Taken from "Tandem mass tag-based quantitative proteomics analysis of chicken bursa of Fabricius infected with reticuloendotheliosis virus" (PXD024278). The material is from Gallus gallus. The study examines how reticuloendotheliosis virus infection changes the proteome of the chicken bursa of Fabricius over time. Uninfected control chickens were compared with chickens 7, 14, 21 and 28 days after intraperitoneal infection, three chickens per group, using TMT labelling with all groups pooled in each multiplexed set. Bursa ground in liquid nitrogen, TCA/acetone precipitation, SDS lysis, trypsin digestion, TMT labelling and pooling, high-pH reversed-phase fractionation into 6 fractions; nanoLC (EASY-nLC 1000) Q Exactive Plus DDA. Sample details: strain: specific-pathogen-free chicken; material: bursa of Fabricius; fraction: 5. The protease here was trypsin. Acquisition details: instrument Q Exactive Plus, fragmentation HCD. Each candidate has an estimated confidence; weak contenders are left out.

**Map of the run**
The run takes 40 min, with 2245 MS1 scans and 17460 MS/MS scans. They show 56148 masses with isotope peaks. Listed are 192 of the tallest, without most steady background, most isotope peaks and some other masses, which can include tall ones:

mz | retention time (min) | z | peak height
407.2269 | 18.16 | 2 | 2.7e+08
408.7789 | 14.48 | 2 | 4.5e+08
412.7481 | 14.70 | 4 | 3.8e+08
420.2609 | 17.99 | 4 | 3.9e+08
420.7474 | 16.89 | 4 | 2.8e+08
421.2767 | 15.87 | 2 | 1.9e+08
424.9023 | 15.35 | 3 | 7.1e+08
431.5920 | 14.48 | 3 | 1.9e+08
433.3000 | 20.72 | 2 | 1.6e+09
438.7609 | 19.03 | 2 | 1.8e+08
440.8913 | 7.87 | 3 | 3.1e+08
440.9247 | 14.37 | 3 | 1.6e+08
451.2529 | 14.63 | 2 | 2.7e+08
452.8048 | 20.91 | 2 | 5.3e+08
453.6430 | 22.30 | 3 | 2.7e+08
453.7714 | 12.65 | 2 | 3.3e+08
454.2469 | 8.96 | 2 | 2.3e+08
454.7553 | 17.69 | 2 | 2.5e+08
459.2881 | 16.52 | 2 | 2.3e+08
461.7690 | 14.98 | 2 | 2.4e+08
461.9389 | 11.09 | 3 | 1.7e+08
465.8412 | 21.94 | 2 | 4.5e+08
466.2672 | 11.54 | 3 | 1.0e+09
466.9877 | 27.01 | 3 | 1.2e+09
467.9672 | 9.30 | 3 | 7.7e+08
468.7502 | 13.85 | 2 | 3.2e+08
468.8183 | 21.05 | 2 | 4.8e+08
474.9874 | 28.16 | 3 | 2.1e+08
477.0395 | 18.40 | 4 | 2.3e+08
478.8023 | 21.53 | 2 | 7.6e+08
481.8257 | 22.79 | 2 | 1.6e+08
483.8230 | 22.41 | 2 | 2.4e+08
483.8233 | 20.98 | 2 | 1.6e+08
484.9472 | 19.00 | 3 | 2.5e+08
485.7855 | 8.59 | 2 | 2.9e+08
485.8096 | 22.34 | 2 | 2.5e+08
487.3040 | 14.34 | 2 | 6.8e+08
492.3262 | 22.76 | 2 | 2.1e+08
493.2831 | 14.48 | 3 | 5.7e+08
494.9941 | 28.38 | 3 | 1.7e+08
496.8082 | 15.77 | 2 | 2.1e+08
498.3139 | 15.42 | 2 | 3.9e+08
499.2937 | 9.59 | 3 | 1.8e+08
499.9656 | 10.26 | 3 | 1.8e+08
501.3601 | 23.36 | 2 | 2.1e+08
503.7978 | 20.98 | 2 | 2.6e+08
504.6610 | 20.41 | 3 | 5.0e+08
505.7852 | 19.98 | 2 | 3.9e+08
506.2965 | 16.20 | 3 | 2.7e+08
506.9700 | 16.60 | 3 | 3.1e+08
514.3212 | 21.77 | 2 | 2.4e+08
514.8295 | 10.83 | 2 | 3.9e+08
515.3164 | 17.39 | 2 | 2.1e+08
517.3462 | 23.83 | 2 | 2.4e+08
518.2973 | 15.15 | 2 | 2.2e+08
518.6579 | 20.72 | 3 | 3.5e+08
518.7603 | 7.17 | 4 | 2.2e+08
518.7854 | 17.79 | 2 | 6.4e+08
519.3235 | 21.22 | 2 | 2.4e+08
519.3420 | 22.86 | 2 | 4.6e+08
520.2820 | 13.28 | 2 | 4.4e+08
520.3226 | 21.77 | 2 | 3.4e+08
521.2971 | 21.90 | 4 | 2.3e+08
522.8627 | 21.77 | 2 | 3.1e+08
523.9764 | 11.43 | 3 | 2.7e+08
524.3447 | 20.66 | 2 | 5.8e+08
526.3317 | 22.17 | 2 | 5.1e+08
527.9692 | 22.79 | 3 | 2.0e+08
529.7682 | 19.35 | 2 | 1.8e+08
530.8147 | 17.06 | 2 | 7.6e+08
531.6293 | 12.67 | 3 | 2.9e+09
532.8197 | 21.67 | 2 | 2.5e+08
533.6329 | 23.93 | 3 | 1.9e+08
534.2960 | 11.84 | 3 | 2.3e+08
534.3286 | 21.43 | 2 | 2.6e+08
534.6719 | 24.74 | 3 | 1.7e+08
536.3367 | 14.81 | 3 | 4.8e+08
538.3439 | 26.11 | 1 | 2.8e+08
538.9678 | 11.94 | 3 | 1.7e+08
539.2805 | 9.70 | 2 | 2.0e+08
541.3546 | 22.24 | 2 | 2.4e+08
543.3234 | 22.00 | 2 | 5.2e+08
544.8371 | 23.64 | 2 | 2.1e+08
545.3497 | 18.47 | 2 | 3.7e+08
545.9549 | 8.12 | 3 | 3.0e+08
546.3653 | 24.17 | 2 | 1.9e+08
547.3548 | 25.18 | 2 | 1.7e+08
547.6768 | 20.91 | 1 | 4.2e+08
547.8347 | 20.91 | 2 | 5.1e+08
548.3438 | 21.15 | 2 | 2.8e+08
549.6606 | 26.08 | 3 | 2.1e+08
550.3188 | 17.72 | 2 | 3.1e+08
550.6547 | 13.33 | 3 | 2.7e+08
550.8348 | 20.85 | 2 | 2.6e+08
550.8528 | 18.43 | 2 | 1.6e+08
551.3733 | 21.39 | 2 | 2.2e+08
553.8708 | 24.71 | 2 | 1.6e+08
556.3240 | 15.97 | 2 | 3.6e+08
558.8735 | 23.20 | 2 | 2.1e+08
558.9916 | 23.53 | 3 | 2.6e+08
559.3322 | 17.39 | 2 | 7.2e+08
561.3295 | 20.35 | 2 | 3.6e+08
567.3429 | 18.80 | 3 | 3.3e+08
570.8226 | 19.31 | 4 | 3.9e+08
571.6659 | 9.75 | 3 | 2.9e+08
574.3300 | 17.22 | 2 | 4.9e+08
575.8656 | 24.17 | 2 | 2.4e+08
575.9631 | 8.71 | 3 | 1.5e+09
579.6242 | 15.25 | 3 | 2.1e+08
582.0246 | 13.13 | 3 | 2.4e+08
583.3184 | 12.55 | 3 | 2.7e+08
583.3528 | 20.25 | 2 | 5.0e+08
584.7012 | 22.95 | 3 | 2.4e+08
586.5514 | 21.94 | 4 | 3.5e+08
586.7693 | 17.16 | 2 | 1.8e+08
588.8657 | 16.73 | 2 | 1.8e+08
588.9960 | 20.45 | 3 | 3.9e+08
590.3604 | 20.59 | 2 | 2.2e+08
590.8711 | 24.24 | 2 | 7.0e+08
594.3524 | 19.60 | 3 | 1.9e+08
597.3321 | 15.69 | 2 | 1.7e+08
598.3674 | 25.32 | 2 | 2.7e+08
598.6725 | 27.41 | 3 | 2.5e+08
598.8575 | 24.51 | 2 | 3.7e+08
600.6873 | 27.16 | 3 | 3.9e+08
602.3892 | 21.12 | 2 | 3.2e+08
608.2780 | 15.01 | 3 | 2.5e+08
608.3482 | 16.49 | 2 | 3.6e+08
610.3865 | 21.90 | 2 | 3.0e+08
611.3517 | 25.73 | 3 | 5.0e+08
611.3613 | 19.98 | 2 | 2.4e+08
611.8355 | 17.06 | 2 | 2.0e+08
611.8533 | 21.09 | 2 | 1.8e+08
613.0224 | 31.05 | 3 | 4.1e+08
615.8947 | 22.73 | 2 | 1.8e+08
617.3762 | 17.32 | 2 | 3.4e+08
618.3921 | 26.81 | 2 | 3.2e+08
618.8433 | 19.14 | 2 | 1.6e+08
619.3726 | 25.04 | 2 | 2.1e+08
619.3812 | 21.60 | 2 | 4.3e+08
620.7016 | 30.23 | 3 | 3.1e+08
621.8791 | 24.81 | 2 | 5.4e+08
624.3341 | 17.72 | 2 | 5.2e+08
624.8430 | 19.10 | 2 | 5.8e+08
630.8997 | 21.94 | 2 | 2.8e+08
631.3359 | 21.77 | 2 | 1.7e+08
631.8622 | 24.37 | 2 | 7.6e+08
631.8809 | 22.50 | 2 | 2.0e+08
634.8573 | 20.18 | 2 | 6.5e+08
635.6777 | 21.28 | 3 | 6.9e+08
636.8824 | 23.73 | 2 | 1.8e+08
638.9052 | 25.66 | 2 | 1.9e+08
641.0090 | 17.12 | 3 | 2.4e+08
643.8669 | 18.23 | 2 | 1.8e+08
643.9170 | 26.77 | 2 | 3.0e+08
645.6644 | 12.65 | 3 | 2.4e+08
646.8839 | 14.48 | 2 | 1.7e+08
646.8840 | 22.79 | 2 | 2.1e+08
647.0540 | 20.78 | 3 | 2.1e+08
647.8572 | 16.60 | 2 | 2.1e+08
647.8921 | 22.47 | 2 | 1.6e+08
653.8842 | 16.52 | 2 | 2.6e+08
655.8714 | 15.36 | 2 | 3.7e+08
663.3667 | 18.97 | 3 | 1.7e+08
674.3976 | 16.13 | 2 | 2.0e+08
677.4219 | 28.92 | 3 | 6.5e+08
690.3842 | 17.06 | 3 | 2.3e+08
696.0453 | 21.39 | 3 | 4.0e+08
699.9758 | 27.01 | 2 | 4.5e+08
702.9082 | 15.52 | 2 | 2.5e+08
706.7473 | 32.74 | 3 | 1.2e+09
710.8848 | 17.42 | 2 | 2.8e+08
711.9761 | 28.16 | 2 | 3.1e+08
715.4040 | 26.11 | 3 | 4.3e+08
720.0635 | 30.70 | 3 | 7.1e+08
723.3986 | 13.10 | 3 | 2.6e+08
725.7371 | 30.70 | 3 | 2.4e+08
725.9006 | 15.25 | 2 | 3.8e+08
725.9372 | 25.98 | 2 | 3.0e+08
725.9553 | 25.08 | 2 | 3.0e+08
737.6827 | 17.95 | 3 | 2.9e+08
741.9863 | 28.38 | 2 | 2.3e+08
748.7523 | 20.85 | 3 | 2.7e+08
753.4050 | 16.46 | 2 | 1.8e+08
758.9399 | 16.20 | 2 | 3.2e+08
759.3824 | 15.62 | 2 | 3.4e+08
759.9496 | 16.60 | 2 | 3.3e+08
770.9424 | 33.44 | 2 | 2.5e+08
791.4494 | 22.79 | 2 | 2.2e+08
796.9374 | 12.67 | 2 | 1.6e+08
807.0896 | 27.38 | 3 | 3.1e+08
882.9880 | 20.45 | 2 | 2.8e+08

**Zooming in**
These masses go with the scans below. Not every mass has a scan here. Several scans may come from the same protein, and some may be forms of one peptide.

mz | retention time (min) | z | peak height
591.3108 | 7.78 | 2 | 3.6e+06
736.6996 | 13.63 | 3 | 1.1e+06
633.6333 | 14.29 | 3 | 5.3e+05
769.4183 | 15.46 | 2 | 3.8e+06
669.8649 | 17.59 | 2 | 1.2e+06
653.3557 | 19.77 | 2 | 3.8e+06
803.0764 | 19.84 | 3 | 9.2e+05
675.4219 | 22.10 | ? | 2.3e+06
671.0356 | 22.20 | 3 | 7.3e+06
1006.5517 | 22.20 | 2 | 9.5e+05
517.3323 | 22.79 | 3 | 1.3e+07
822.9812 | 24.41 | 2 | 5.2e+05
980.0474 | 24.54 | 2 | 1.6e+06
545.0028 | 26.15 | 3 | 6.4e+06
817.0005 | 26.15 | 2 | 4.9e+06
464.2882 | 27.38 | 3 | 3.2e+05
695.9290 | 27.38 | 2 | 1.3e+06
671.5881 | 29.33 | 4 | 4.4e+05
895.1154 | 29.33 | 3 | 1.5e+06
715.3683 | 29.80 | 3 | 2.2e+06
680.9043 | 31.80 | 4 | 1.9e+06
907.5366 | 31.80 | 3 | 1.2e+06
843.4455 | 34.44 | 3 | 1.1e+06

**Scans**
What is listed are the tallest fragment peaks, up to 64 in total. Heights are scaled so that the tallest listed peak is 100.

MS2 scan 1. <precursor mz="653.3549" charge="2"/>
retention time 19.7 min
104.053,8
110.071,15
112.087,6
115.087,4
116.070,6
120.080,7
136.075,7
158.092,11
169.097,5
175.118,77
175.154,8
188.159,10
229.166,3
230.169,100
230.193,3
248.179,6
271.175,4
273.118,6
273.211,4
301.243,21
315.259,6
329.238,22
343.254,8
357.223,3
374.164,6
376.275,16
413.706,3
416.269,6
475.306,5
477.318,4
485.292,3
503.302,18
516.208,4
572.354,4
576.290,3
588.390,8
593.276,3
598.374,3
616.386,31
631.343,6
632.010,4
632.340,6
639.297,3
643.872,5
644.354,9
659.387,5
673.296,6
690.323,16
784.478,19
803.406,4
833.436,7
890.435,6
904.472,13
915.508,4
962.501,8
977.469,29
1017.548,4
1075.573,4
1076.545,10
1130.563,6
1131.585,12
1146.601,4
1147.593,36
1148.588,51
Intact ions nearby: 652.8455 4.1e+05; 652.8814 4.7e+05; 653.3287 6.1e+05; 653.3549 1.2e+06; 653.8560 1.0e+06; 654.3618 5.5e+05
Identified fragments:
mz,ion
175.12,y1 +R
593.28,y5
690.32,y6 +P
803.41,y7 +L
890.44,y8 +S
977.47,y9 +S
329.24,b1 +[TMT6plex]-V
416.27,b2 +S
503.30,b3 +S
616.39,b4 +L
784.48,b6 +PA
915.51,b7 +M
1131.59,b9 +TD
158.09,y1-NH3
273.12,y2-NH3
374.16,y3-NH3
673.30,y6-NH3
485.29,b3-H2O
598.37,b4-H2O
301.24,a1
475.31,a3
588.39,a4
644.35,prec-H2O 2+
169.10,internal PA
516.21,internal PAMTD
104.05,imm(M)
112.09,imm(R-NH3)
230.17,intact tag
First choice: [TMT6plex]-VSSLPAMTDR
Confidence: very strong
Competing matches: none
From: Mediator of RNA polymerase II transcription subunit 1 (MED1, E1BUI5)

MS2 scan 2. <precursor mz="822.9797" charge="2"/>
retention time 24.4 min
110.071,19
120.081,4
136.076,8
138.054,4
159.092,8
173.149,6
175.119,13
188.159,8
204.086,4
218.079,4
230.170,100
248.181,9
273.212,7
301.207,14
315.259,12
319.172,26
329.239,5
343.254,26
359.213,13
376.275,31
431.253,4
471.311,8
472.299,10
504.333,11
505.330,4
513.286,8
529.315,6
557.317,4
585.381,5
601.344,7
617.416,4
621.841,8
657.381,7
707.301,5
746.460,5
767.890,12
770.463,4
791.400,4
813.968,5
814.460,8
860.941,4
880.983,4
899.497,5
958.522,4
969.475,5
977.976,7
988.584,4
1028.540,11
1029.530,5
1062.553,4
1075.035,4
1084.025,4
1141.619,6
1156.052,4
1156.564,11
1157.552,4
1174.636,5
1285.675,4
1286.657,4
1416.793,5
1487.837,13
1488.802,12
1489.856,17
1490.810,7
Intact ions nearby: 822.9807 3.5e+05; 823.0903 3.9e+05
Identified fragments:
mz,ion
376.28,y1 +K[TMT6plex]
504.33,y2 +Q
617.42,y3 +I
746.46,y4 +E
988.58,y6 +LE
1174.64,y8 +GE
343.25,b1 +[TMT6plex]-L
471.31,b2 +Q
657.38,b4 +GE
770.46,b5 +L
899.50,b6 +E
1028.54,b7 +E
1141.62,b8 +I
1285.68,y9-NH3
315.26,a1
813.97,prec-H2O 2+
814.46,prec-NH3 2+
230.17,intact tag
First choice: [TMT6plex]-LQGELEEIQK[TMT6plex]
Confidence: strong
Competing matches: none
From: Scavenger receptor class A member 3 (SCARA3, A0A8V0Y0D6)

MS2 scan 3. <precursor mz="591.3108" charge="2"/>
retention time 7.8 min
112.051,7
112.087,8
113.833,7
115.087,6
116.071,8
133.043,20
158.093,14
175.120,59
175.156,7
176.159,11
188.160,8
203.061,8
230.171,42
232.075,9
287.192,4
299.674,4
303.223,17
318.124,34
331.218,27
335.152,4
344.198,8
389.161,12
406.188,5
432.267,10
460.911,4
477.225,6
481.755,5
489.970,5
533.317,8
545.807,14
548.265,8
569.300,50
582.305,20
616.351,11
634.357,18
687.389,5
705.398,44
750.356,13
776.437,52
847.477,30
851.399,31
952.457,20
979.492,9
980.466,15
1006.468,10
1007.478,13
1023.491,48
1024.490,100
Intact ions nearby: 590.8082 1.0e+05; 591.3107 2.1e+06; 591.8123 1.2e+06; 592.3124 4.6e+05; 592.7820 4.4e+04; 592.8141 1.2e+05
Identified fragments:
mz,ion
175.12,y1 +R
335.15,y2 +C[Carbamidomethyl]
750.36,y6
851.40,y7 +T
331.22,b1 +[TMT6plex]-T
432.27,b2 +T
533.32,b3 +T
847.48,b6 +NSI
158.09,y1-NH3
318.12,y2-NH3
303.22,a1
582.31,prec-H2O 2+
112.09,imm(R-NH3)
133.04,imm(C(cam))
230.17,intact tag
First choice: [TMT6plex]-TTTNSIC[Carbamidomethyl]R
Confidence: weak
Competing matches: none
From: BTB domain-containing protein (LOC101748328, A0A8V1AEP5), if the peptide is right

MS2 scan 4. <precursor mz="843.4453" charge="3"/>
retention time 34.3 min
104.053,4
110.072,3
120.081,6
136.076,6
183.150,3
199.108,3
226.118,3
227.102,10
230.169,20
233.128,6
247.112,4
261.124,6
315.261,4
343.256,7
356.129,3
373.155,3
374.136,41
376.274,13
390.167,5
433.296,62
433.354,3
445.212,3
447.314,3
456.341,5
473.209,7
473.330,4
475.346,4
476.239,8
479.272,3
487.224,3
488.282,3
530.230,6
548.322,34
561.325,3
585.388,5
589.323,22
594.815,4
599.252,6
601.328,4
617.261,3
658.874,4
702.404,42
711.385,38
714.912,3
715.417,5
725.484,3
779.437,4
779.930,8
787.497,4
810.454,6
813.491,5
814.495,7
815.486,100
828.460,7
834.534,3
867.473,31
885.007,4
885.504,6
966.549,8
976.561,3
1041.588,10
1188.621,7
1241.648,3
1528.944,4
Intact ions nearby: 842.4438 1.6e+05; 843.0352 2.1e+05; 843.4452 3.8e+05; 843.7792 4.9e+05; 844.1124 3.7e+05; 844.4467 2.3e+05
Identified fragments:
mz,ion
376.27,y1 +K[TMT6plex]
433.30,y2 +G
548.32,y3 +N[Deamidated]
711.39,y4 +Y
810.45,y5 +V
867.47,y6 +G
966.55,y7 +V
1241.65,y10 +GSM
476.24,b2 +[TMT6plex]-DM
589.32,b3 +I
702.40,b4 +I
815.49,b5 +L
1041.59,b7 +PE
1188.62,b8 +M[Oxidation]
561.33,a3
787.50,a5
199.11,internal PE-CO
227.10,internal PE
247.11,internal M[Oxidation]V
356.13,internal PEM[Oxidation]-H2O
374.14,internal PEM[Oxidation]
473.21,internal PEM[Oxidation]V
487.22,internal LPEM[Oxidation]
530.23,internal PEM[Oxidation]VG
617.26,internal PEM[Oxidation]VGS
104.05,imm(M)
136.08,imm(Y)
230.17,intact tag
First choice: [TMT6plex]-DMIILPEM[Oxidation]VGSMVGVYN[Deamidated]GK[TMT6plex]
Confidence: very strong
Competing matches: none
From: Small ribosomal subunit protein uS19 (RPS15, P62846)

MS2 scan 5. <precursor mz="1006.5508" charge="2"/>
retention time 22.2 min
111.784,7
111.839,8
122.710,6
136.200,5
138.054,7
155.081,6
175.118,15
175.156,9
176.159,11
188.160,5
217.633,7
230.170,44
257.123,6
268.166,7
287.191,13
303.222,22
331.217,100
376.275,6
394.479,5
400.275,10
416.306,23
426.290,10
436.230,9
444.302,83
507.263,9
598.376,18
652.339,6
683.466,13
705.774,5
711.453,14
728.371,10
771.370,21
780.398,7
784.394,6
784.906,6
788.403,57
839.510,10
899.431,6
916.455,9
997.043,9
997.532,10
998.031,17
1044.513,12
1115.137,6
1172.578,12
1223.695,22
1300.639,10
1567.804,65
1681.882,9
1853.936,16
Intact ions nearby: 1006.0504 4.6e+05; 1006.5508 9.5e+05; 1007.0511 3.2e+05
Identified fragments:
mz,ion
175.12,y1 +R
436.23,y3 +FN
507.26,y4 +A
788.40,y7 +PPS
916.46,y8 +Q
1044.51,y9 +Q
1172.58,y10 +Q
1300.64,y11 +Q
1567.80,y14 +PGI
784.39,y14 2+
331.22,b1 +[TMT6plex]-T
444.30,b2 +L
598.38,b4 +PG
711.45,b5 +I
839.51,b6 +Q
1223.70,b9 +QQQ
771.37,y7-NH3
899.43,y8-NH3
426.29,b2-H2O
303.22,a1
416.31,a2
683.47,a5
997.04,prec-H2O 2+
997.53,prec-NH3 2+
155.08,internal PG
257.12,internal QQ
268.17,internal LPG
652.34,internal PGIQQQ
230.17,intact tag
998.03,prec-NH3 2+ 13C
First choice: [TMT6plex]-TLPGIQQQQPPSAFNR with an M+1 precursor
Confidence: very strong
Competing matches: none
From: SWI/SNF related, matrix associated, actin dependent regulator of chromatin, subfamily a, member 2 (SMARCA2, A0A1D5PC01)

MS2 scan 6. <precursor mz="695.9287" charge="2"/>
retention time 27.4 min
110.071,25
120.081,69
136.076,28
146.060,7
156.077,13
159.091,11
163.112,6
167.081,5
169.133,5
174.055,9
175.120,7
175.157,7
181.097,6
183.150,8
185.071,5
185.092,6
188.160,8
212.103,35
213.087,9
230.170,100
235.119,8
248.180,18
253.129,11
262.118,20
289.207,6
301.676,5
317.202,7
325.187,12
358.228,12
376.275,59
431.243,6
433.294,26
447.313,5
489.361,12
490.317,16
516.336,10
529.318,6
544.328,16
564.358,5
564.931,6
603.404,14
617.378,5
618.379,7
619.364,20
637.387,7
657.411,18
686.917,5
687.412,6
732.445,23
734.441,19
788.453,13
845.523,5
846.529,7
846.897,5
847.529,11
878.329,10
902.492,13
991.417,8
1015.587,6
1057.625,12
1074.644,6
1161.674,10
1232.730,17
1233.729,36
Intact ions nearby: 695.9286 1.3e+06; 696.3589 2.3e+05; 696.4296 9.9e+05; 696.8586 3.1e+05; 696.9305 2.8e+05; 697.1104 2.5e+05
Identified fragments:
mz,ion
376.28,y1 +K[TMT6plex]
489.36,y2 +L
603.40,y3 +N
734.44,y4 +M
847.53,y5 +L
1074.64,y8 +GGL
317.20,b1 +[TMT6plex]-S
431.24,b3 +GG
544.33,b4 +L
657.41,b5 +L
788.45,b6 +M
902.49,b7 +N
1015.59,b8 +L
1057.63,y8-NH3
529.32,y8-NH3 2+
289.21,a1
516.34,a4
686.92,prec-H2O 2+
687.41,prec-NH3 2+
230.17,intact tag
First choice: [TMT6plex]-SGGLLMNLK[TMT6plex]
Confidence: very strong
Competing matches: none
From: Mediator of RNA polymerase II transcription subunit 1 (MED1, E1BUI5)

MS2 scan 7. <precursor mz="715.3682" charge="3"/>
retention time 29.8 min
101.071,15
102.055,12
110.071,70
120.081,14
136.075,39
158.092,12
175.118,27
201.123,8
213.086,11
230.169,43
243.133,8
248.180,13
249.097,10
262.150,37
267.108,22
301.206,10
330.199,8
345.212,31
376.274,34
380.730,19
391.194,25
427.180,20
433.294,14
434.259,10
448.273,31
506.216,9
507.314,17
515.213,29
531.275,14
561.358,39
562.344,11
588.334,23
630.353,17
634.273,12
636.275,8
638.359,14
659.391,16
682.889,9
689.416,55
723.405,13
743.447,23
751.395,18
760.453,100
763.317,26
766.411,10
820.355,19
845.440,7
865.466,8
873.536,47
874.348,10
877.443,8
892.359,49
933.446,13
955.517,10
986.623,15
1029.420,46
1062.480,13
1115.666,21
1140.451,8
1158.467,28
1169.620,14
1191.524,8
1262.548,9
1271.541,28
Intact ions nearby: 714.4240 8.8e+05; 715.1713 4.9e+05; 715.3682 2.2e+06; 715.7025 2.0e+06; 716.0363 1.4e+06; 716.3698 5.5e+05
Identified fragments:
mz,ion
175.12,y1 +R
262.15,y2 +S
391.19,y3 +E
506.22,y4 +D
634.27,y5 +Q
763.32,y6 +E
892.36,y7 +E
1029.42,y8 +H
515.21,y8 2+
1158.47,y9 +E
1271.54,y10 +L
636.28,y10 2+
301.21,b1 +[TMT6plex]-A
448.27,b2 +F
561.36,b3 +L
689.42,b4 +Q
760.45,b5 +A
873.54,b6 +I
986.62,b7 +L
1115.67,b8 +E
877.44,b13 2+
158.09,y1-NH3
874.35,y7-H2O
1140.45,y9-H2O
933.45,b14-NH3 2+
243.13,internal LE
249.10,internal EH-H2O
267.11,internal EH
101.07,imm(Q)
102.06,imm(E)
110.07,imm(H)
120.08,imm(F)
230.17,intact tag
First choice: [TMT6plex]-AFLQAILEHEEQDESR
Confidence: very strong
Competing matches: none
From: a variant or close relative of SWI/SNF related, matrix associated, actin dependent regulator of chromatin, subfamily a, member 2 (SMARCA2, A0A1D5PC01)

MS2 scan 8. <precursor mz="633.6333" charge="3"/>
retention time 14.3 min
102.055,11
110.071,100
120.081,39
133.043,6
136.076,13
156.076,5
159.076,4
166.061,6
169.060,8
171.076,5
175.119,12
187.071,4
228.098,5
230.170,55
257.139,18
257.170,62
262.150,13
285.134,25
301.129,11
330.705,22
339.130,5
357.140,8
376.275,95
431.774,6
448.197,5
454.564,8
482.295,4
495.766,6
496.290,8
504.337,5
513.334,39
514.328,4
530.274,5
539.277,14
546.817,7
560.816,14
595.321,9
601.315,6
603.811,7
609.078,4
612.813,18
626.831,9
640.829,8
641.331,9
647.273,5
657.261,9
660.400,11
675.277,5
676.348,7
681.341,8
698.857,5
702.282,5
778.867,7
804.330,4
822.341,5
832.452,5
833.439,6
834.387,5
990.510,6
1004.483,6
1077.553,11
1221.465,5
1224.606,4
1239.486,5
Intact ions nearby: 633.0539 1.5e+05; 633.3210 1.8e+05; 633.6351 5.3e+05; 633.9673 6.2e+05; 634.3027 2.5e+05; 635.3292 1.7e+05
Identified fragments:
mz,ion
376.28,y1 +K[TMT6plex]
513.33,y2 +H
257.17,y2 2+
660.40,y3 +F
330.71,y3 2+
832.45,y5 +GD
990.51,y7 +GT
495.77,y7 2+
1077.55,y8 +S
539.28,y8 2+
1224.61,y9 +F
612.81,y9 2+
681.34,y10 2+ +H
187.07,b2 +EG
675.28,b6
822.34,b7 +F
1239.49,b12
530.27,y8-H2O 2+
603.81,y9-H2O 2+
169.06,b2-H2O
357.14,b4-H2O
657.26,b6-H2O
804.33,b7-H2O
1221.47,b12-H2O
102.06,a1
159.08,a2
647.27,a6
257.14,internal HF-CO
285.13,internal HF
301.13,internal YH
448.20,internal YHF
110.07,imm(H)
120.08,imm(F)
136.08,imm(Y)
230.17,intact tag
First choice: EGSTYHFSGTGDFHK[TMT6plex]
Confidence: very strong
Competing matches: none
From: Fibrinogen alpha chain (FGA, P14448)

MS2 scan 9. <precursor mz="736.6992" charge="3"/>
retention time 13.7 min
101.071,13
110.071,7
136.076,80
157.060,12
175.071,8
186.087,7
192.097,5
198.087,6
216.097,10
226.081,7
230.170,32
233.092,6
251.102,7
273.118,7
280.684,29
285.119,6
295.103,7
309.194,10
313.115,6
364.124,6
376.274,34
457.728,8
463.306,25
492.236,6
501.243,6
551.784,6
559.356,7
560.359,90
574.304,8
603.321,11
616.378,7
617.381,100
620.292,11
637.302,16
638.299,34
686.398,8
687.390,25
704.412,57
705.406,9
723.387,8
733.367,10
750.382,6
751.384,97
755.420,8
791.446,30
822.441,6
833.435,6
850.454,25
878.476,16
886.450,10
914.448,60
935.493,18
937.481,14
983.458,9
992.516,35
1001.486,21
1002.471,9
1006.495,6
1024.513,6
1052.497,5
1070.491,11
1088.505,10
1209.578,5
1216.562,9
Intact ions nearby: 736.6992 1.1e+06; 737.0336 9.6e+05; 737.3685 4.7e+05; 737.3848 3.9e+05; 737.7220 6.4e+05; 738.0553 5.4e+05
Identified fragments:
mz,ion
376.27,y1 +K[TMT6plex]
463.31,y2 +S
560.36,y3 +P
280.68,y3 2+
617.38,y4 +G
309.19,y4 2+
704.41,y5 +S
791.45,y6 +S
878.48,y7 +S
935.49,y8 +G
992.52,y9 +G
638.30,b4
751.38,b5 +L
914.45,b6 +Y
1001.49,b7 +S
1088.51,b8 +S
1216.56,b9 +Q
686.40,y5-H2O
687.39,y5-NH3
551.78,y10-H2O 2+
574.30,b4-CH4SO
620.29,b4-H2O
733.37,b5-H2O
850.45,b6-CH4SO
937.48,b7-CH4SO
983.46,b7-H2O
1024.51,b8-CH4SO
1070.49,b8-H2O
723.39,a5
886.45,a6
157.06,internal SS-H2O
175.07,internal SS
186.09,internal QG
198.09,internal SQ-H2O
216.10,internal SQ
233.09,internal YS-H2O
251.10,internal YS
273.12,internal SQG
101.07,imm(Q)
136.08,imm(Y)
230.17,intact tag
First choice: [TMT6plex]-M[Oxidation]SSSLYSSQGGSSSGPSK[TMT6plex]
Confidence: very strong
Competing matches: none
From: Mediator of RNA polymerase II transcription subunit 1 (MED1, E1BUI5)

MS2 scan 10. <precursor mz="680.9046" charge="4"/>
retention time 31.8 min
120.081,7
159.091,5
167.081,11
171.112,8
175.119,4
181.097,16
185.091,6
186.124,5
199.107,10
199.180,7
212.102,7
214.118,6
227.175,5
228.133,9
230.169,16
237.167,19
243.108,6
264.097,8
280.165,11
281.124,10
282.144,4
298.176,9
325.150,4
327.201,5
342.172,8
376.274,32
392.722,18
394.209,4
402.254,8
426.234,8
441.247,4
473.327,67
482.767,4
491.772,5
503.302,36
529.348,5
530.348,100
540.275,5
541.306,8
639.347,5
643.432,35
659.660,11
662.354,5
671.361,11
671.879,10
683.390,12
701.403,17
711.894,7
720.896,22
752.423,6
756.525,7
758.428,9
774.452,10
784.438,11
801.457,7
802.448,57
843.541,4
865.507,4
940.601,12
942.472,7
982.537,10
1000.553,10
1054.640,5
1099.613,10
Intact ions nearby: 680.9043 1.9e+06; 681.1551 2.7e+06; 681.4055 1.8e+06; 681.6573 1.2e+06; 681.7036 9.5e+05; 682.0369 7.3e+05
Identified fragments:
mz,ion
376.27,y1 +K[TMT6plex]
473.33,y2 +P
237.17,y2 2+
530.35,y3 +G
643.43,y4 +I
843.54,y6 +SL
940.60,y7 +P
1054.64,y8 +N
402.25,b2 +[TMT6plex]-TA
503.30,b3 +T
701.40,b5 +PT
802.45,b6 +T
1000.55,b8 +PT
1099.61,b9 +V
683.39,b5-H2O
784.44,b6-H2O
982.54,b8-H2O
774.45,a6
167.08,internal PS-H2O
171.11,internal IG
181.10,internal TP-H2O
185.09,internal PS
186.12,internal NV-CO
199.11,internal TP
199.18,internal LI-CO
212.10,internal NP
214.12,internal NV
227.18,internal LI
228.13,internal VQ
243.11,internal QN
280.17,internal PTV-H2O
298.18,internal PTV
327.20,internal NVL
426.23,internal PTVQ
441.25,internal VQNV
540.28,internal PTVQN
639.35,internal PTVQNV
230.17,intact tag
First choice: [TMT6plex]-TATPTTPTVQNVLINPSLIGPK[TMT6plex]
Confidence: very strong
Competing matches: none
From: TATA-box binding protein associated factor 9 (TAF9, A0A8V0ZAG4)

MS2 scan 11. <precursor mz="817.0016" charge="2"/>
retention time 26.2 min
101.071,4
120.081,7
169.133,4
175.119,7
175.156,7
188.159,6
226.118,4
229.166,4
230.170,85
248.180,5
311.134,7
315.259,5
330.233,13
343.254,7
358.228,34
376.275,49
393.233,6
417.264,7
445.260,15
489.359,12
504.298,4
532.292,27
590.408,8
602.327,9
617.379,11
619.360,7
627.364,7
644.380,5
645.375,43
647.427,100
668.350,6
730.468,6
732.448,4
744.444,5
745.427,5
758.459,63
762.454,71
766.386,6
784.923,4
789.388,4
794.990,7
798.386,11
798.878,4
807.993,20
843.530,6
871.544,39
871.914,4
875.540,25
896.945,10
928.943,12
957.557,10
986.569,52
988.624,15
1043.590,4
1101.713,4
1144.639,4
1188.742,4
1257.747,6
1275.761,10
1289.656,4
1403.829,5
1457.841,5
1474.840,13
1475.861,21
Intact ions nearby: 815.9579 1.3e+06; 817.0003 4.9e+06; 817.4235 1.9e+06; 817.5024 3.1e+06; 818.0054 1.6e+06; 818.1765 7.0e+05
Identified fragments:
mz,ion
376.28,y1 +K[TMT6plex]
489.36,y2 +L
590.41,y3 +T
647.43,y4 +G
762.45,y5 +N[Deamidated]
875.54,y6 +I
988.62,y7 +L
1101.71,y8 +L
1188.74,y9 +S
1275.76,y10 +S
358.23,b1 +[TMT6plex]-Q
445.26,b2 +S
532.29,b3 +S
645.38,b4 +L
758.46,b5 +L
871.54,b6 +I
986.57,b7 +N[Deamidated]
1043.59,b8 +G
1144.64,b9 +T
744.44,y5-H2O
745.43,y5-NH3
627.36,b4-H2O
330.23,a1
417.26,a2
504.30,a3
617.38,a4
730.47,a5
807.99,prec-H2O 2+
101.07,imm(Q)
230.17,intact tag
First choice: [TMT6plex]-QSSLLIN[Deamidated]GTLK[TMT6plex]
Confidence: very strong
Competing matches: none
From: SWI/SNF related, matrix associated, actin dependent regulator of chromatin, subfamily a, member 2 (SMARCA2, A0A1D5PC01)

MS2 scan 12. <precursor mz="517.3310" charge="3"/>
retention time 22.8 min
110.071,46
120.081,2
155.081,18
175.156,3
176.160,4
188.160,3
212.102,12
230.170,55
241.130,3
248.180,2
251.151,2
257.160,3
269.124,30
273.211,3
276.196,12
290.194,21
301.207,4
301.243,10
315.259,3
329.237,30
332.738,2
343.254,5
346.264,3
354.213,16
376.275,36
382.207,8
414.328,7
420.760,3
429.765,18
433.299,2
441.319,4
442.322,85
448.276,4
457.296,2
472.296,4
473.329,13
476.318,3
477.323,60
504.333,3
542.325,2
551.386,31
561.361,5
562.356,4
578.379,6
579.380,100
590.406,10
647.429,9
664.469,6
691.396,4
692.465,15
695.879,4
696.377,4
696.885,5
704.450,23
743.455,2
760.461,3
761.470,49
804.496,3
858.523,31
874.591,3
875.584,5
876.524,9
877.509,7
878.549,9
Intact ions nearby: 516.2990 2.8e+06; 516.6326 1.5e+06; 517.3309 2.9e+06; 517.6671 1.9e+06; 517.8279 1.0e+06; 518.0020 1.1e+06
Identified fragments:
mz,ion
376.28,y1 +K[TMT6plex]
477.32,y2 +T
590.41,y3 +I
647.43,y4 +G
704.45,y5 +G
761.47,y6 +G
858.52,y7 +P
429.77,y7 2+
329.24,b1 +[TMT6plex]-V
442.32,b2 +L
579.38,b3 +H
290.19,b3 2+
692.47,b4 +I
743.46,y6-H2O
420.76,y7-H2O 2+
301.24,a1
414.33,a2
551.39,a3
664.47,a4
155.08,internal PG
212.10,internal PGG
251.15,internal LH
269.12,internal PGGG
382.21,internal PGGGI
110.07,imm(H)
230.17,intact tag
First choice: [TMT6plex]-VLHIPGGGITK[TMT6plex]
Confidence: very strong
Competing matches: none
From: Proteasome assembly chaperone 2 (PSMG2, A0A8V0X9V0)

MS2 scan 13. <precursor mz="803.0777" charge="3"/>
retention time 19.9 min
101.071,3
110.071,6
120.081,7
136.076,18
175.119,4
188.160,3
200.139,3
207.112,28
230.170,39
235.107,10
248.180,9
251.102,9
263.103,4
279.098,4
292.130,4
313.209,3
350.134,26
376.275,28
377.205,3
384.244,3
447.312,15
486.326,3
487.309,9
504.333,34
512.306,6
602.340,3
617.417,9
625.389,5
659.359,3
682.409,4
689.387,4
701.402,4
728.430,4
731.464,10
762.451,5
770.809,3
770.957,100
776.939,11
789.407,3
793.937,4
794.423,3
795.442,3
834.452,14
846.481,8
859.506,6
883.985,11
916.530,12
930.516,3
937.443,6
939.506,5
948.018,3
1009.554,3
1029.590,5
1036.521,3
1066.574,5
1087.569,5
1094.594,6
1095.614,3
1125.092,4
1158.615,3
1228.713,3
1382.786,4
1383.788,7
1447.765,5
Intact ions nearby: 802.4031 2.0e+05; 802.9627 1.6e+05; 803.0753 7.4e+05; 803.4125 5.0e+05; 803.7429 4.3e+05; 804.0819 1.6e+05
Identified fragments:
mz,ion
376.28,y1 +K[TMT6plex]
504.33,y2 +Q
617.42,y3 +I
731.46,y4 +N
846.48,y5 +D
1009.55,y6 +Y
1066.57,y7 +G
776.94,y9 2+ +K[TMT6plex]E
834.45,y10 2+ +D
883.99,y11 2+ +V
948.02,y12 2+ +Q
235.11,b2 +SF
350.13,b3 +D
486.33,y2-H2O
487.31,y2-NH3
939.51,y12-NH3 2+
207.11,a2
251.10,internal DY-CO
263.10,internal FD
279.10,internal DY
292.13,internal YQ
659.36,internal DK[TMT6plex]EG
701.40,internal VDK[TMT6plex]E
101.07,imm(Q)
120.08,imm(F)
136.08,imm(Y)
230.17,intact tag
First choice: SFDYQVDK[TMT6plex]EGYDNIQK[TMT6plex]
Confidence: very strong
Competing matches: none
From: Fibrinogen alpha chain (FGA, P14448)

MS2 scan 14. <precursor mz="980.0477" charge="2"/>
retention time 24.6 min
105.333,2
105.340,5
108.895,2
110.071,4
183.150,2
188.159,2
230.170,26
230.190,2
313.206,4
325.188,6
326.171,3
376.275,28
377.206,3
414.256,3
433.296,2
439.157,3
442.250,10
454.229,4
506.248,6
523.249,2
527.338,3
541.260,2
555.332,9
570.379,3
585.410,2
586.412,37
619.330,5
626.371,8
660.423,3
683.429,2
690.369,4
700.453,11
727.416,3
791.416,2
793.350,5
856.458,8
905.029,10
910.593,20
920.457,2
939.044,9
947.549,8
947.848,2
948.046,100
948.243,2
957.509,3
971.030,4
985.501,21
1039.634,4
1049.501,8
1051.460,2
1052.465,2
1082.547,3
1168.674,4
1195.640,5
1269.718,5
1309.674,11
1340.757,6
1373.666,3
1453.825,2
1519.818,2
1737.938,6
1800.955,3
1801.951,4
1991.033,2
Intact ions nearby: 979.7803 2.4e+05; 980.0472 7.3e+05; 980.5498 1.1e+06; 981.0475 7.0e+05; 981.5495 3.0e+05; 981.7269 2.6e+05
Identified fragments:
mz,ion
376.28,y1 +K[TMT6plex]
586.41,y3 +PI
700.45,y4 +N
910.59,y6 +PL
1039.63,y7 +E
1168.67,y8 +E
1269.72,y9 +T
1340.76,y10 +A
727.42,y11 2+ +I
377.21,b1 +[TMT6plex]-M[Oxidation]
506.25,b2 +E
619.33,b3 +I
690.37,b4 +A
791.42,b5 +T
920.46,b6 +E
1049.50,b7 +E
1373.67,b10 +PLN
683.43,y4-NH3
442.25,b2-CH4SO
555.33,b3-CH4SO
626.37,b4-CH4SO
856.46,b6-CH4SO
985.50,b7-CH4SO
1082.55,b8-CH4SO
1195.64,b9-CH4SO
1309.67,b10-CH4SO
1519.82,b12-CH4SO
948.05,prec-CH4SO 2+
971.03,prec-H2O 2+
325.19,internal PLN
454.23,internal EPLN
230.17,intact tag
First choice: [TMT6plex]-M[Oxidation]EIATEEPLNPIK[TMT6plex]
Confidence: very strong
Competing matches: none
From: inorganic diphosphatase (PPA2, A0A8V0XKR9)

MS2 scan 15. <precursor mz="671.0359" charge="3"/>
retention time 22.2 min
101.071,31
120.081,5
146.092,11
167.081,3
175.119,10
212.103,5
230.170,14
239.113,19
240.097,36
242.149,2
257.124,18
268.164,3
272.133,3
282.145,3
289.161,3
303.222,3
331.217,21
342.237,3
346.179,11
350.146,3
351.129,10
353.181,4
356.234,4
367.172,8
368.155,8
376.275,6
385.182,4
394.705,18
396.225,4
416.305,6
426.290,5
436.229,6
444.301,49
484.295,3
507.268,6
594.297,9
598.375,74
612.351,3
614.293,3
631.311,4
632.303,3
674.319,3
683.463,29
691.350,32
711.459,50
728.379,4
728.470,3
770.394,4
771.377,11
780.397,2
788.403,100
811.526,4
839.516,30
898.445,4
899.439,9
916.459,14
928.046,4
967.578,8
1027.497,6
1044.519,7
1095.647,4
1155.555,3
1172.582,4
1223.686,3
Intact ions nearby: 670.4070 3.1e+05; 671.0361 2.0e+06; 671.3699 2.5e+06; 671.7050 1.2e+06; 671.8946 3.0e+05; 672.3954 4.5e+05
Identified fragments:
mz,ion
175.12,y1 +R
289.16,y2 +N
436.23,y3 +F
507.27,y4 +A
594.30,y5 +S
691.35,y6 +P
346.18,y6 2+
788.40,y7 +P
394.71,y7 2+
916.46,y8 +Q
1044.52,y9 +Q
1172.58,y10 +Q
331.22,b1 +[TMT6plex]-T
444.30,b2 +L
598.38,b4 +PG
711.46,b5 +I
839.52,b6 +Q
967.58,b7 +Q
1223.69,b9 +QQ
272.13,y2-NH3
674.32,y6-NH3
770.39,y7-H2O
771.38,y7-NH3
898.45,y8-H2O
899.44,y8-NH3
1027.50,y9-NH3
1155.56,y10-NH3
426.29,b2-H2O
303.22,a1
416.31,a2
683.46,a5
811.53,a6
242.15,internal IQ
257.12,internal QQ
268.16,internal LPG
282.15,internal PPS
353.18,internal PPSA
385.18,internal QQQ
396.23,internal PGIQ
614.29,internal PPSAFN
101.07,imm(Q)
120.08,imm(F)
230.17,intact tag
First choice: [TMT6plex]-TLPGIQQQQPPSAFNR
Confidence: very strong
Competing matches: none
From: SWI/SNF related, matrix associated, actin dependent regulator of chromatin, subfamily a, member 2 (SMARCA2, A0A1D5PC01)

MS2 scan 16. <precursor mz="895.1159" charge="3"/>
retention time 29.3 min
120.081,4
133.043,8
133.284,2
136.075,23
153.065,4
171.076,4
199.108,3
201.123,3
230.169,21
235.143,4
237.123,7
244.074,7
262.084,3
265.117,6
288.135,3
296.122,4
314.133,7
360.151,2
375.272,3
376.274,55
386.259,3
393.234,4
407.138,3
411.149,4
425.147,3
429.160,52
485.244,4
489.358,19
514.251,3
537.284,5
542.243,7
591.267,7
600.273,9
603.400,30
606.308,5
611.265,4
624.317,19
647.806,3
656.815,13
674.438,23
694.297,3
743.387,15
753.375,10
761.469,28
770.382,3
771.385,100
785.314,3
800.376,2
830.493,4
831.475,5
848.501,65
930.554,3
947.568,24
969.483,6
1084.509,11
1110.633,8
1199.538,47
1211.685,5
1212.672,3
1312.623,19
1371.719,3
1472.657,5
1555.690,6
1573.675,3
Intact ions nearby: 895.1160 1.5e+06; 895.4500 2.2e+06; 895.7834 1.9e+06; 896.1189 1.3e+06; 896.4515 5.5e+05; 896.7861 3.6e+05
Identified fragments:
mz,ion
376.27,y1 +K[TMT6plex]
489.36,y2 +I
603.40,y3 +N
674.44,y4 +A
761.47,y5 +S
848.50,y6 +S
947.57,y7 +V
1110.63,y8 +Y
1211.69,y9 +T
1371.72,y10 +C[Carbamidomethyl]
393.23,b1 +[TMT6plex]-Y
537.28,b3 +GS
624.32,b4 +S
771.39,b5 +F
969.48,b7 +PT
1084.51,b8 +D
1199.54,b9 +D
1312.62,b10 +L
1472.66,b11 +C[Carbamidomethyl]
830.49,y6-H2O
831.48,y6-NH3
606.31,b4-H2O
753.38,b5-H2O
1555.69,b12-H2O
743.39,a5
199.11,internal PT
237.12,internal TY-CO
244.07,internal C[Carbamidomethyl]T-H2O
262.08,internal C[Carbamidomethyl]T
265.12,internal TY
296.12,internal PTD-H2O
314.13,internal PTD
360.15,internal SSAN
407.14,internal C[Carbamidomethyl]TY-H2O
425.15,internal C[Carbamidomethyl]TY
429.16,internal PTDD
542.24,internal PTDDL
120.08,imm(F)
133.04,imm(C(cam))
136.08,imm(Y)
230.17,intact tag
First choice: [TMT6plex]-YGSSFPTDDLC[Carbamidomethyl]TYVSSANIK[TMT6plex]
Confidence: very strong
Competing matches: none
From: Histamine N-methyltransferase (HNMT, A0A8V0XW64)

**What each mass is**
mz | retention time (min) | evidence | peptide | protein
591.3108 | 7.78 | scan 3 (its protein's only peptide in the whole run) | [TMT6plex]-TTTNSIC[Carbamidomethyl]R (uncertain) | BTB domain-containing protein (A0A8V1AEP5), if the peptide is right (rests on one peptide)
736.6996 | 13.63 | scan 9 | [TMT6plex]-M[Oxidation]SSSLYSSQGGSSSGPSK[TMT6plex] | MED1
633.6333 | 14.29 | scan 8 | EGSTYHFSGTGDFHK[TMT6plex] | FGA
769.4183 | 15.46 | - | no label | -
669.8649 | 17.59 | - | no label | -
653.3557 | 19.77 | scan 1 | [TMT6plex]-VSSLPAMTDR | MED1
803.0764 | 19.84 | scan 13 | SFDYQVDK[TMT6plex]EGYDNIQK[TMT6plex] | FGA
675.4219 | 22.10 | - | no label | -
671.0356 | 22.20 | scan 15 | [TMT6plex]-TLPGIQQQQPPSAFNR | SMARCA2
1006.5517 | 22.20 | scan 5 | [TMT6plex]-TLPGIQQQQPPSAFNR with an M+1 precursor | SMARCA2
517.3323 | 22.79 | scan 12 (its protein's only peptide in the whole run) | [TMT6plex]-VLHIPGGGITK[TMT6plex] | PSMG2 (rests on one peptide)
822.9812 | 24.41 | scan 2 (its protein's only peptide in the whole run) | [TMT6plex]-LQGELEEIQK[TMT6plex] | SCARA3 (rests on one peptide)
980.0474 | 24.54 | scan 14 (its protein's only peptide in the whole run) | [TMT6plex]-M[Oxidation]EIATEEPLNPIK[TMT6plex] | PPA2 (rests on one peptide)
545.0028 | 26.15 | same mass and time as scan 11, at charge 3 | [TMT6plex]-QSSLLIN[Deamidated]GTLK[TMT6plex] | SMARCA2
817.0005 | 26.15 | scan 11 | [TMT6plex]-QSSLLIN[Deamidated]GTLK[TMT6plex] | SMARCA2
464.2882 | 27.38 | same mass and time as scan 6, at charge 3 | [TMT6plex]-SGGLLMNLK[TMT6plex] | MED1
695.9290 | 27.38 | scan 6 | [TMT6plex]-SGGLLMNLK[TMT6plex] | MED1
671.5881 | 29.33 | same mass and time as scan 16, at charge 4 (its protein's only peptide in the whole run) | [TMT6plex]-YGSSFPTDDLC[Carbamidomethyl]TYVSSANIK[TMT6plex] | HNMT (rests on one peptide)
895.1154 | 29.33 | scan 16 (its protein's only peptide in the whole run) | [TMT6plex]-YGSSFPTDDLC[Carbamidomethyl]TYVSSANIK[TMT6plex] | HNMT (rests on one peptide)
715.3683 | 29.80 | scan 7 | [TMT6plex]-AFLQAILEHEEQDESR | a variant or close relative of SMARCA2
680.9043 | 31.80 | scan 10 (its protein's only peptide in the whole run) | [TMT6plex]-TATPTTPTVQNVLINPSLIGPK[TMT6plex] | TAF9 (rests on one peptide)
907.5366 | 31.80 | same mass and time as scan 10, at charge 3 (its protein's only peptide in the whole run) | [TMT6plex]-TATPTTPTVQNVLINPSLIGPK[TMT6plex] | TAF9 (rests on one peptide)
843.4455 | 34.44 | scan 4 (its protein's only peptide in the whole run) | [TMT6plex]-DMIILPEM[Oxidation]VGSMVGVYN[Deamidated]GK[TMT6plex] | RPS15 (rests on one peptide)

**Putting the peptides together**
- Scans 1, 6 and 9: 3 peptides of Mediator of RNA polymerase II transcription subunit 1 (MED1, E1BUI5). These scans cover residues 72-81, 216-224 and 1127-1144 of its 1583 residues.
- Scans 5, 7, 11 and 15: 3 peptides of SWI/SNF related, matrix associated, actin dependent regulator of chromatin, subfamily a, member 2 (SMARCA2, A0A1D5PC01) or of its close relatives.
- Scans 8 and 13: 2 peptides of Fibrinogen alpha chain (FGA, P14448). These scans cover residues 187-202 and 349-363 of its 741 residues.